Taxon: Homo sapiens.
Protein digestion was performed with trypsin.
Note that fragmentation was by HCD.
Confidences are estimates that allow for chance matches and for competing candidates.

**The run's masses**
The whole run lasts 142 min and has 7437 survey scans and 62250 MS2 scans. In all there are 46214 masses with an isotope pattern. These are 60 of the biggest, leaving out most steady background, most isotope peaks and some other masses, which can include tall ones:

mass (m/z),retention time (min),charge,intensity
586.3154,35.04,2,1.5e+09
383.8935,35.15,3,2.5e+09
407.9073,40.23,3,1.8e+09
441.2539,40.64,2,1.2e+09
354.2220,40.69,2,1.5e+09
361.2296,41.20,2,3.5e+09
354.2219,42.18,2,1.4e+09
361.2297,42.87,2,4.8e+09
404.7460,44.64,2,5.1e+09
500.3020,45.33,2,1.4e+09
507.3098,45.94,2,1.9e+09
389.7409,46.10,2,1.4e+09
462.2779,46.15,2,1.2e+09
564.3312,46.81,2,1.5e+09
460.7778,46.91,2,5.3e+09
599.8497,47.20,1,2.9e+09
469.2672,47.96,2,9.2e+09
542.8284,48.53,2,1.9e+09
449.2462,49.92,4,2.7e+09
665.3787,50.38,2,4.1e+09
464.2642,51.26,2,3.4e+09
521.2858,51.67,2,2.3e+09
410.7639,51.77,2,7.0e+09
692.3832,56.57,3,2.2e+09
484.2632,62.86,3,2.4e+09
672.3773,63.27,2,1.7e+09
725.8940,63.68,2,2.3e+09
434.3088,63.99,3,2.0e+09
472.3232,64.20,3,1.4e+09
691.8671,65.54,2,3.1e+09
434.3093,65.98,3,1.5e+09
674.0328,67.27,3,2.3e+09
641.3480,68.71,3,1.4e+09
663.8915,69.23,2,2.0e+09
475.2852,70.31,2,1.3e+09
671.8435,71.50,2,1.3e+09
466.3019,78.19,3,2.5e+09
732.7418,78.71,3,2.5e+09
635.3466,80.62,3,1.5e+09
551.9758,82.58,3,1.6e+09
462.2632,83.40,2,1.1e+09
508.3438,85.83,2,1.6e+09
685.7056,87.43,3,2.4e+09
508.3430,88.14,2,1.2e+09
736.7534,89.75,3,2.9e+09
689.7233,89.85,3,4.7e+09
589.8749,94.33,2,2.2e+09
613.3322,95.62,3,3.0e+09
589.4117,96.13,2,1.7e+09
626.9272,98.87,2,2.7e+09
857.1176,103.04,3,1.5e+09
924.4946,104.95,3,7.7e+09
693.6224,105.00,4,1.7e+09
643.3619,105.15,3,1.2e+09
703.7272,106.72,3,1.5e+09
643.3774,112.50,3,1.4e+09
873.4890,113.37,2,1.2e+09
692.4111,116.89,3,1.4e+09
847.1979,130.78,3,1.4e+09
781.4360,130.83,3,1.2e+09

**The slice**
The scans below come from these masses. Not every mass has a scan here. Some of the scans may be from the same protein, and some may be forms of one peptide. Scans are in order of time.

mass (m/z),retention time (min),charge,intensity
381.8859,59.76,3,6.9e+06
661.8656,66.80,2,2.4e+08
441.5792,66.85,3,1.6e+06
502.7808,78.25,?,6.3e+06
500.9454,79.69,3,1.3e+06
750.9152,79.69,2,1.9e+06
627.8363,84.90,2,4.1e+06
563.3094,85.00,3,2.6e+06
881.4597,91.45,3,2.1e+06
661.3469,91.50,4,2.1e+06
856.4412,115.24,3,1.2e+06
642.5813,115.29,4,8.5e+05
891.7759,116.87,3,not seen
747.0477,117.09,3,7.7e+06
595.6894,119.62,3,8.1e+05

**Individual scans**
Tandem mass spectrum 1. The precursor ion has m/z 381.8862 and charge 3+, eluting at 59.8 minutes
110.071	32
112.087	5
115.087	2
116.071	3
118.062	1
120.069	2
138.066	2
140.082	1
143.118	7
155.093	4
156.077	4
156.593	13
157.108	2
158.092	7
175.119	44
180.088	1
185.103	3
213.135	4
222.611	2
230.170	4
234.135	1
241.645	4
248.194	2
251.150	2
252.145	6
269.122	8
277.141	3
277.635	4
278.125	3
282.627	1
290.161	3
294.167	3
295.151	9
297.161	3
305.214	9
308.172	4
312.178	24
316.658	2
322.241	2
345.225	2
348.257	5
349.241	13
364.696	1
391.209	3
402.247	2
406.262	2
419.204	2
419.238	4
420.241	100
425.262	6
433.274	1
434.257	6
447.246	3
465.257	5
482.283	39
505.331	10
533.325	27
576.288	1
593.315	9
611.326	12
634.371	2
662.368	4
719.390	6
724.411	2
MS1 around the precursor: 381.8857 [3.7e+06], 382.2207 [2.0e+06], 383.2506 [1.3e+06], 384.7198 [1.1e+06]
Call: (+304.21)-DLEGLHR
Reliability: 0.99
Source protein: Stromal interaction molecule 1 (STIM1, Q13586)
Assignments: immonium H 110.071 | immonium R-NH3 112.087 | y2++ 156.593 | y1-H2O 157.108 | y1-NH3 158.092 | y1 175.119 | y3++ 213.135 | y4++ 241.645 | LH internal 251.150 | y2-H2O 294.167 | y2-NH3 295.151 | y5-H2O++ 297.161 | whole tag 305.214 | GLH internal 308.172 | y2 312.178 | b1 420.241 | y3 425.262 | y4-NH3 465.257 | y4 482.283 | a2 505.331 | b2 533.325 | y5-H2O 593.315 | y5 611.326 | a3 634.371 | b3 662.368 | b4 719.390 | y6 724.411

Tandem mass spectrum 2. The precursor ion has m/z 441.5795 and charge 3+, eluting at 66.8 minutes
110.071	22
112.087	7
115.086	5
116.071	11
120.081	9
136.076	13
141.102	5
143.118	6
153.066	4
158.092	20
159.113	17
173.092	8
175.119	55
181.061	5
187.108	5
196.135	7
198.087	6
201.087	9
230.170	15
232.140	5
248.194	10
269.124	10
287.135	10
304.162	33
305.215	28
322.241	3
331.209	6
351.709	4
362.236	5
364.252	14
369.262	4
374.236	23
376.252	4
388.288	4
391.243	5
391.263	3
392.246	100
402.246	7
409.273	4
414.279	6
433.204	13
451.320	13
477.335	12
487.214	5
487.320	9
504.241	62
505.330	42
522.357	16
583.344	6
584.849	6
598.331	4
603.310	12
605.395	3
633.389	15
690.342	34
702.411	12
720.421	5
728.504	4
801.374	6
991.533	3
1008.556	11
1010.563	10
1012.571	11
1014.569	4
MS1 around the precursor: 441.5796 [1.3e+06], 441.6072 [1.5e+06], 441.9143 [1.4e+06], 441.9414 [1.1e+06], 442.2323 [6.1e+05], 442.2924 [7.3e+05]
Call: (+304.21)-SLQSVAEER
Reliability: 0.99
Source protein: Large ribosomal subunit protein eL15 (RPL15, P61313)
Assignments: immonium R-NH3 112.087 | y1-NH3 158.092 | SV-CO internal 159.113 | AE-CO internal 173.092 | y1 175.119 | SV internal 187.108 | AE internal 201.087 | y2-NH3 287.135 | y2 304.162 | whole tag 305.215 | a1 364.252 | b1 392.246 | y3 433.204 | a2 477.335 | y4-NH3 487.214 | b2-H2O 487.320 | y4 504.241 | b2 505.330 | y5 603.310 | a3 605.395 | b3 633.389 | y6 690.342 | b4-H2O 702.411 | b4 720.421 | y7-NH3 801.374

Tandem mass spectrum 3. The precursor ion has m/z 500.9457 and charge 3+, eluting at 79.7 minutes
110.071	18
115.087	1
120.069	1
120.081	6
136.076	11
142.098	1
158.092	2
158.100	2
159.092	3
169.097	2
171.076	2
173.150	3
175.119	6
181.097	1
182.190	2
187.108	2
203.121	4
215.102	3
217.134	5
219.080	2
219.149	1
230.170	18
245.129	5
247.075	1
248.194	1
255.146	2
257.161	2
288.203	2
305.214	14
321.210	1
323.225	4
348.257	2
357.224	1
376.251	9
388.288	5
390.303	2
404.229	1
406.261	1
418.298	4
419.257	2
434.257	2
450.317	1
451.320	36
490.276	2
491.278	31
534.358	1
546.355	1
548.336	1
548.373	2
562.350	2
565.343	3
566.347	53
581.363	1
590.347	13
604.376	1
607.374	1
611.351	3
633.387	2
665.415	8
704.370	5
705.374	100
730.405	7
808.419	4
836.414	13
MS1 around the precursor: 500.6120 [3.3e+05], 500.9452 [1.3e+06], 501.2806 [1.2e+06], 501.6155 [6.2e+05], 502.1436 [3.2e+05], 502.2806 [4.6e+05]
Call: (+304.21)-ADVDMVDK(+304.21)
Reliability: 0.99
Source protein: Rabankyrin-5 (ANKFY1, Q9P2R3)
Assignments: DV-CO internal 187.108 | DV internal 215.102 | DM-CO internal 219.080 | DM internal 247.075 | whole tag 305.214 | a1 348.257 | b1 376.251 | y1 451.320 | b2 491.278 | y2-H2O 548.336 | a3 562.350 | y2 566.347 | b3 590.347 | y3 665.415 | b4 705.374 | a5 808.419 | b5 836.414

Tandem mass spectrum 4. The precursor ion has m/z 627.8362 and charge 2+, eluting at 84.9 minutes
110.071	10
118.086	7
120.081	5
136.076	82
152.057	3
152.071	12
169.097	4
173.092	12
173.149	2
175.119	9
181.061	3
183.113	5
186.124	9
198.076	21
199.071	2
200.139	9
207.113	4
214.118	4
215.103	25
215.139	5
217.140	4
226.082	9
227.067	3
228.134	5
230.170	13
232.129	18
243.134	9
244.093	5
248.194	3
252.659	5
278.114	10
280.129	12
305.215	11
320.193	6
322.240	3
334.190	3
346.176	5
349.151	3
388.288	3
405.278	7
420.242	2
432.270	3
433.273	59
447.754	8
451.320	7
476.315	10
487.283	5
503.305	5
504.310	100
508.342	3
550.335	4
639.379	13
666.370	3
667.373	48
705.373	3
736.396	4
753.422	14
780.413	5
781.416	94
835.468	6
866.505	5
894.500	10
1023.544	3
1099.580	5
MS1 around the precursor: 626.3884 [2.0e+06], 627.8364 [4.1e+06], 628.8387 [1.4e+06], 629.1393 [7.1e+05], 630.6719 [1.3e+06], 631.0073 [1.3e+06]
Call: (+304.21)-QAYNLENV
Reliability: 0.99
Source protein: Protein polybromo-1 (PBRM1, Q86U86)
Assignments: y1 118.086 | immonium Y 136.076 | NL-CO internal 200.139 | y2-H2O 214.118 | y2-NH3 215.103 | LE-CO internal 215.139 | EN-H2O internal 226.082 | NL internal 228.134 | y2 232.129 | LE internal 243.134 | EN internal 244.093 | YN internal 278.114 | whole tag 305.215 | AYN internal 349.151 | a1 405.278 | b1 433.273 | a2 476.315 | b2-NH3 487.283 | b2 504.310 | a3 639.379 | b3 667.373 | a4 753.422 | b4 781.416 | a5 866.505 | b5 894.500 | b6 1023.544

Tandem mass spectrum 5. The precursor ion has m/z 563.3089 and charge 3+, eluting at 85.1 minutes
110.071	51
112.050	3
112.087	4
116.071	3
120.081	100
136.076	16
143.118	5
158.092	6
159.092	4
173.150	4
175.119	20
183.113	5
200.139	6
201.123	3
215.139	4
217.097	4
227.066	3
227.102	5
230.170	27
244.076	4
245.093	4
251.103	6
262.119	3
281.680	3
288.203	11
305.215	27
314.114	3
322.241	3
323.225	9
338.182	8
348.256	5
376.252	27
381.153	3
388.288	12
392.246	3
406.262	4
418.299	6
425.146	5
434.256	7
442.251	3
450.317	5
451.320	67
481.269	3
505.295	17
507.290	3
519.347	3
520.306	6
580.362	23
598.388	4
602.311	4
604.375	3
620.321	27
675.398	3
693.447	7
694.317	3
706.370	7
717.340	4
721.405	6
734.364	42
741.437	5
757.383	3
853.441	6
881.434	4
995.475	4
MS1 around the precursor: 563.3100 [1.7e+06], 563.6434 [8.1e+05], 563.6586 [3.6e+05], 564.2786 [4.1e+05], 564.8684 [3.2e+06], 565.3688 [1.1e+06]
Call: (+304.21)-AEDNFNLEK(+304.21)
Reliability: 0.99
Source protein: Protein polybromo-1 (PBRM1, Q86U86)
Assignments: immonium F 120.081 | NF internal 262.119 | y2-H2O++ 281.680 | whole tag 305.215 | a1 348.256 | b1 376.252 | y1 451.320 | b2 505.295 | y2 580.362 | b3-H2O 602.311 | b3 620.321 | y3 693.447 | a4 706.370 | b4-NH3 717.340 | b4 734.364 | a5 853.441 | b5 881.434 | b6 995.475

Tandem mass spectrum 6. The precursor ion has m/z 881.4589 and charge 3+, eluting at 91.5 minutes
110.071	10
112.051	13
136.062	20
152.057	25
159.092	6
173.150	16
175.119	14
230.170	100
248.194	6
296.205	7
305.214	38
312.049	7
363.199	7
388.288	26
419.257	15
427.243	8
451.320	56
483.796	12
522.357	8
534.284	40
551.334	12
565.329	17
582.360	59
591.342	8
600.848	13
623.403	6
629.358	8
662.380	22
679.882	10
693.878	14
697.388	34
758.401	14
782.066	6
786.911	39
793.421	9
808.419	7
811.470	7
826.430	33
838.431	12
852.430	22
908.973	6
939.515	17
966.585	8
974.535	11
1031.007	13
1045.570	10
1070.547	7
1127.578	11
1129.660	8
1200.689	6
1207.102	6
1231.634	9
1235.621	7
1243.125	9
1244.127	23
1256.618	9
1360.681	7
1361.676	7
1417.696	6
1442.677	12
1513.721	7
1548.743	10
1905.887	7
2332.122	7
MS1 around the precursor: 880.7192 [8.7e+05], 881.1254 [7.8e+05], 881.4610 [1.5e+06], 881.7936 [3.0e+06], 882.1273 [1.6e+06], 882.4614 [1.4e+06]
Call: (+304.21)-NDK(+304.21)YAGEEGMIEDMK(+304.21)
Reliability: 0.99
Source protein: Protein polybromo-1 (PBRM1, Q86U86)
Assignments: whole tag 305.214 | b1 419.257 | y1 451.320 | b3++ 483.796 | b2 534.284 | b4++ 565.329 | y2 582.360 | b5++ 600.848 | b6++ 629.358 | b7++ 693.878 | y3 697.388 | b8++ 758.401 | b9++ 786.911 | y4-H2O 808.419 | y4 826.430 | b10++ 852.430 | b11++ 908.973 | y5 939.515 | b3 966.585 | b13++ 1031.007 | y6 1070.547 | y7 1127.578 | b5 1200.689 | y8 1256.618 | y10 1442.677 | y11 1513.721

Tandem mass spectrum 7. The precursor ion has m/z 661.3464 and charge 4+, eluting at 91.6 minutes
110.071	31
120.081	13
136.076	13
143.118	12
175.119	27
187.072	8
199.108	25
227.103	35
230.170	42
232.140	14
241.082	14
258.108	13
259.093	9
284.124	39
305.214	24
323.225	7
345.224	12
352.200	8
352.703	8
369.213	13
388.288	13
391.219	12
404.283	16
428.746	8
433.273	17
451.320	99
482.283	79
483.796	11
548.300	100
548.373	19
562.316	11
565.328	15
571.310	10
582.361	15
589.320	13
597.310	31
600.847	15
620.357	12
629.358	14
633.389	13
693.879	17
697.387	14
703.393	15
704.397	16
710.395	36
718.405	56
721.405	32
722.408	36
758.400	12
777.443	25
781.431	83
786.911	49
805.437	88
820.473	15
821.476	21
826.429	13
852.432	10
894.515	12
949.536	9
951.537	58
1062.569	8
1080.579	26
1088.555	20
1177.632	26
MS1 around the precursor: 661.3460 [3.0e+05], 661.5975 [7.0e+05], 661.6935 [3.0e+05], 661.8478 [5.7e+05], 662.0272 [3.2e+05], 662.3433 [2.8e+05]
Same neutral mass as scan 6, in a different charge state and at about the same time. Shared peaks include scan 6's b7++, b8++, b9++, b10++, y1, y2, y3 and y4.
Call: (+304.21)-NDK(+304.21)YAGEEGMIEDMK(+304.21)
Reliability: 0.99
Source protein: Protein polybromo-1 (PBRM1, Q86U86)
Assignments: immonium Y 136.076 | whole tag 305.214 | y1 451.320 | b3++ 483.796 | b4++ 565.328 | y2 582.361 | b5++ 600.847 | b6-H2O++ 620.357 | b6++ 629.358 | b7++ 693.879 | y3 697.387 | b8++ 758.400 | b9++ 786.911 | y4 826.429 | b10++ 852.432

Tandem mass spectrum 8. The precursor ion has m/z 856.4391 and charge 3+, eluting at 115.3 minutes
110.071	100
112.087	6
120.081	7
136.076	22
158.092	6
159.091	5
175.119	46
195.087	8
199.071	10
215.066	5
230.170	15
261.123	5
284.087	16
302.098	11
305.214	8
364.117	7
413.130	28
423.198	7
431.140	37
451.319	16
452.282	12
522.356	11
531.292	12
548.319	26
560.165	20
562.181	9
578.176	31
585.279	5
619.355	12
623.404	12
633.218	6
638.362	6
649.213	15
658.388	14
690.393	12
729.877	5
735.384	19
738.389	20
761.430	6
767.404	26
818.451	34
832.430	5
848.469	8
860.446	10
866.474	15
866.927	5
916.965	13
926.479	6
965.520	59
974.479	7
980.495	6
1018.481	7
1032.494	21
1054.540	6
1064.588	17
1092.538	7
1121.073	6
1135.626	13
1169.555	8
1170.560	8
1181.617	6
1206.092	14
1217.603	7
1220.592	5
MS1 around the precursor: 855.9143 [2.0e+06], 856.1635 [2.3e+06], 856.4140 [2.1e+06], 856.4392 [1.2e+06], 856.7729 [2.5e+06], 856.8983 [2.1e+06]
Call: (+304.21)-SIDDLEDQLYQQLEQNRR
Reliability: 0.90
Source protein: Isoform 5 of Tropomyosin alpha-1 chain (TPM1, P09493-5)
Assignments: immonium R-NH3 112.087 | immonium Y 136.076 | y1-NH3 158.092 | y1 175.119 | whole tag 305.214 | y11-NH3++ 729.877 | b4 735.384 | y11++ 738.389 | b5 848.469 | y14++ 916.965 | y7-NH3 926.479 | y15++ 974.479 | y8-NH3 1054.540 | b7 1092.538 | y9-NH3 1217.603 | b8 1220.592
Likely interfering peptide: (+304.21)-FWEVISDEHGIDPTGTYHGDSDLQLER/4 at m/z 855.91, with b2 638.362 | y5 658.388 | b3 767.404 | y7 860.446 | b4 866.474 | y9 1032.494 | y10 1169.555 | b7 1181.617

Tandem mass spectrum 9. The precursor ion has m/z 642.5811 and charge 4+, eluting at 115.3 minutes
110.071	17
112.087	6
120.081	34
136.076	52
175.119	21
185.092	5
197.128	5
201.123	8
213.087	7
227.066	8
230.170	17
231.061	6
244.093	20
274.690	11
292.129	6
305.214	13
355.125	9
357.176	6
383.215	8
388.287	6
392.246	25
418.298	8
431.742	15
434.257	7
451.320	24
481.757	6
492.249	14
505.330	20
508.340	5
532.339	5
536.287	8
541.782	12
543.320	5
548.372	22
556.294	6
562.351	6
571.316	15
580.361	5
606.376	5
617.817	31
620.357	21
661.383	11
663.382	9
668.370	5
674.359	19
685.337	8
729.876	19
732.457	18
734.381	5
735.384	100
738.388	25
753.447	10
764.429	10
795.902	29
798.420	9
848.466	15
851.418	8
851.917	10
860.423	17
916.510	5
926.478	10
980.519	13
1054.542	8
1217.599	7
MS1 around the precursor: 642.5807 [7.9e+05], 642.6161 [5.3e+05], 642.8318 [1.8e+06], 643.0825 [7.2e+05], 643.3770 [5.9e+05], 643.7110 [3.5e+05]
The same neutral mass as scan 8, in a different charge state and at about the same time. The peaks in common include that scan's b4, b5, y1 and y11++.
Call: (+304.21)-SIDDLEDQLYQQLEQNRR
Reliability: 0.99
Source protein: Isoform 5 of Tropomyosin alpha-1 chain (TPM1, P09493-5)
Assignments: immonium R-NH3 112.087 | immonium Y 136.076 | y1 175.119 | DD internal 231.061 | DQ internal 244.093 | YQ internal 292.129 | whole tag 305.214 | DQL internal 357.176 | b1 392.246 | b2 505.330 | y8++ 536.287 | y4-NH3 556.294 | y9++ 617.817 | b3 620.357 | y10++ 674.359 | y5-NH3 685.337 | y11-NH3++ 729.876 | b4 735.384 | y11++ 738.388 | y12++ 795.902 | y6-NH3 798.420 | b5 848.466 | y13-H2O++ 851.418 | y13-NH3++ 851.917 | y13++ 860.423 | y7-NH3 926.478 | y8-NH3 1054.542 | y9-NH3 1217.599
Likely interfering peptide: (+304.21)-TLSFYFPPC(+57.02)GK(+304.21)/3 at m/z 642.35, with y1 451.320 | y2 508.340 | b3 606.376 | y3 668.370 | b4 753.447 | b5 916.510

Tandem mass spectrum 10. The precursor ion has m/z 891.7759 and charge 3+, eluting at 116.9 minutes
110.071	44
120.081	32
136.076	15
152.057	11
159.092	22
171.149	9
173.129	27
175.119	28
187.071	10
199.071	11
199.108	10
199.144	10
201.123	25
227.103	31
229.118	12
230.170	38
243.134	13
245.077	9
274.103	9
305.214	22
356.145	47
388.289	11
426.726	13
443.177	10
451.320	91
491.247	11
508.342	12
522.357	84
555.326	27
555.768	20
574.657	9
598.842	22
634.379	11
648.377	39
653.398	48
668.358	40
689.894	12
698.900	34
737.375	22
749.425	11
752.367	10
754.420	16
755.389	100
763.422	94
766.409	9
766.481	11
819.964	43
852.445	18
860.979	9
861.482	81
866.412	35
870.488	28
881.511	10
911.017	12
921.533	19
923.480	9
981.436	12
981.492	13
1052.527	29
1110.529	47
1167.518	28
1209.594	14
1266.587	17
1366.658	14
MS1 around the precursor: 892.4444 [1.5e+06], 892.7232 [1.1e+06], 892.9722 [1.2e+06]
Call: (+304.21)-SFESPEEVVVVWDNGTAANYR
Reliability: 0.99
Source protein: E3 ubiquitin-protein ligase MIB1 (MIB1, Q86YT6)
Assignments: immonium F 120.081 | immonium Y 136.076 | immonium W 159.092 | y1 175.119 | whole tag 305.214 | PEE internal 356.145 | ESPE internal 443.177 | b3 668.358 | b4-H2O 737.375 | y7 752.367 | b4 755.389 | b5 852.445 | y8 866.412 | y9 981.436 | b6 981.492 | b7 1110.529 | y10 1167.518 | b8 1209.594 | y11 1266.587

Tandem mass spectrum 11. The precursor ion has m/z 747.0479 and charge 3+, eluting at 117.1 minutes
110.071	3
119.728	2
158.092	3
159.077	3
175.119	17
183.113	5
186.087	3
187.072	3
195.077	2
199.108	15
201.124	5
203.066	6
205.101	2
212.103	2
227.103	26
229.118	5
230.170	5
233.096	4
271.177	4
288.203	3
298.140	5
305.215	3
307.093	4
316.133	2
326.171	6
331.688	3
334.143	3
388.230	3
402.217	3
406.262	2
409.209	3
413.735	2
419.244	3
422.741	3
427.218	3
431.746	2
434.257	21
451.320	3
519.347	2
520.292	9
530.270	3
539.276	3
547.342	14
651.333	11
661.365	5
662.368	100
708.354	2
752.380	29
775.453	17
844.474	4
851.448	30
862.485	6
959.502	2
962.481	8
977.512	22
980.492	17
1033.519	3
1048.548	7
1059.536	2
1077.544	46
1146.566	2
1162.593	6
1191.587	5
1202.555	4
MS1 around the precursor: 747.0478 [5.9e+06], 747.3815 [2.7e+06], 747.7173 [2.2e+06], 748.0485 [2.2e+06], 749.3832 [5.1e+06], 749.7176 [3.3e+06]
Call: (+304.21)-ELDLSDANPEVTMTMLR
Reliability: 0.99
Source protein: Rabankyrin-5 (ANKFY1, Q9P2R3)
Assignments: y1-NH3 158.092 | DA-CO internal 159.077 | y1 175.119 | LS-H2O internal 183.113 | AN internal 186.087 | DA internal 187.072 | PE-CO internal 199.108 | LS internal 201.124 | SD internal 203.066 | TM-CO internal 205.101 | NP internal 212.103 | PE internal 227.103 | LD internal 229.118 | TM internal 233.096 | y2-NH3 271.177 | y2 288.203 | whole tag 305.215 | TMT-H2O internal 316.133 | y5++ 326.171 | TMT internal 334.143 | y3-NH3 402.217 | a1 406.262 | y3 419.244 | PEVT internal 427.218 | b1 434.257 | a2 519.347 | y4 520.292 | y9-H2O++ 530.270 | y9++ 539.276 | b2 547.342 | y5 651.333 | b3 662.368 | y6 752.380 | b4 775.453 | b5-H2O 844.474 | y7 851.448 | b5 862.485 | b6-H2O 959.502 | y8-H2O 962.481 | b6 977.512 | y8 980.492 | b7 1048.548 | y9-H2O 1059.536 | y9 1077.544 | b8 1162.593 | y10 1191.587

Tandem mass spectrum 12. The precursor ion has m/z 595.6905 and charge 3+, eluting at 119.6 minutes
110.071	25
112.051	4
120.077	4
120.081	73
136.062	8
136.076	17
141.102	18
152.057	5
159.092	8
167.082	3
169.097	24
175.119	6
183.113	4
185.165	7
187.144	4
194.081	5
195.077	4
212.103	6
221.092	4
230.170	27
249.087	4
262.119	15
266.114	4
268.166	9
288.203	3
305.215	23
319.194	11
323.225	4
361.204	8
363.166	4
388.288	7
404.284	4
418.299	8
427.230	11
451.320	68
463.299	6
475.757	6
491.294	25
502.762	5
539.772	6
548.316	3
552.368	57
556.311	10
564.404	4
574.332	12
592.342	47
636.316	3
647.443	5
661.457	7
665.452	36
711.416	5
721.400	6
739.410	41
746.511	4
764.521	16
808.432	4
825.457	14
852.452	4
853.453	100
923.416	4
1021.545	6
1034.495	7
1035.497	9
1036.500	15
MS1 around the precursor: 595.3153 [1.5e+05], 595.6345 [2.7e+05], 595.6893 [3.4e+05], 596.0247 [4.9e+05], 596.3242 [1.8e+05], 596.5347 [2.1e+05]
Call: (+304.21)-WTFNPAVLTK(+304.21)
Reliability: 0.99
Source protein: E3 ubiquitin-protein ligase MIB1 (MIB1, Q86YT6)
Assignments: immonium F 120.081 | PA-CO internal 141.102 | immonium W 159.092 | PA internal 169.097 | NP internal 212.103 | FN internal 262.119 | PAV internal 268.166 | whole tag 305.215 | TFN internal 363.166 | y1 451.320 | a1 463.299 | b1 491.294 | y2 552.368 | b2-H2O 574.332 | b2 592.342 | y3-H2O 647.443 | y3 665.452 | a3 711.416 | b3-H2O 721.400 | b3 739.410 | y4-H2O 746.511 | y4 764.521 | a4 825.457 | b4 853.453 | b6 1021.545

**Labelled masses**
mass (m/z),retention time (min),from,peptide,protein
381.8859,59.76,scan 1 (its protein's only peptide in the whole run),(+304.21)-DLEGLHR,STIM1 (rests on one peptide)
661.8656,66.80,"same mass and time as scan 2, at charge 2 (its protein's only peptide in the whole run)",(+304.21)-SLQSVAEER,RPL15 (rests on one peptide)
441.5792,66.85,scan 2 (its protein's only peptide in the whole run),(+304.21)-SLQSVAEER,RPL15 (rests on one peptide)
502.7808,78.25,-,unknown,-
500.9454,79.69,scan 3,(+304.21)-ADVDMVDK(+304.21),ANKFY1
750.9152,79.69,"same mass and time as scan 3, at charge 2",(+304.21)-ADVDMVDK(+304.21),ANKFY1
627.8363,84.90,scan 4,(+304.21)-QAYNLENV,PBRM1
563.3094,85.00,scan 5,(+304.21)-AEDNFNLEK(+304.21),PBRM1
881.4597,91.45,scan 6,(+304.21)-NDK(+304.21)YAGEEGMIEDMK(+304.21),PBRM1
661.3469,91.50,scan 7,(+304.21)-NDK(+304.21)YAGEEGMIEDMK(+304.21),PBRM1
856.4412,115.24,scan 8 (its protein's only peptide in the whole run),(+304.21)-SIDDLEDQLYQQLEQNRR,TPM1 (rests on one peptide)
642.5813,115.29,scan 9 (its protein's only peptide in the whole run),(+304.21)-SIDDLEDQLYQQLEQNRR,TPM1 (rests on one peptide)
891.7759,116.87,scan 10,(+304.21)-SFESPEEVVVVWDNGTAANYR,MIB1
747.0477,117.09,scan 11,(+304.21)-ELDLSDANPEVTMTMLR,ANKFY1
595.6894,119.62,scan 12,(+304.21)-WTFNPAVLTK(+304.21),MIB1

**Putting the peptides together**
- Scans 3 and 11: 2 peptides of Rabankyrin-5 (ANKFY1, Q9P2R3). These scans cover residues 103-119 and 280-287 of its 1169 residues.
- Scans 4, 5, 6 and 7: 3 peptides of Protein polybromo-1 (PBRM1, Q86U86). These scans cover residues 577-591, 1121-1129 and 1682-1689 of its 1689 residues.
- Scans 10 and 12: 2 peptides of E3 ubiquitin-protein ligase MIB1 (MIB1, Q86YT6). These scans cover residues 41-61 and 304-313 of its 1006 residues.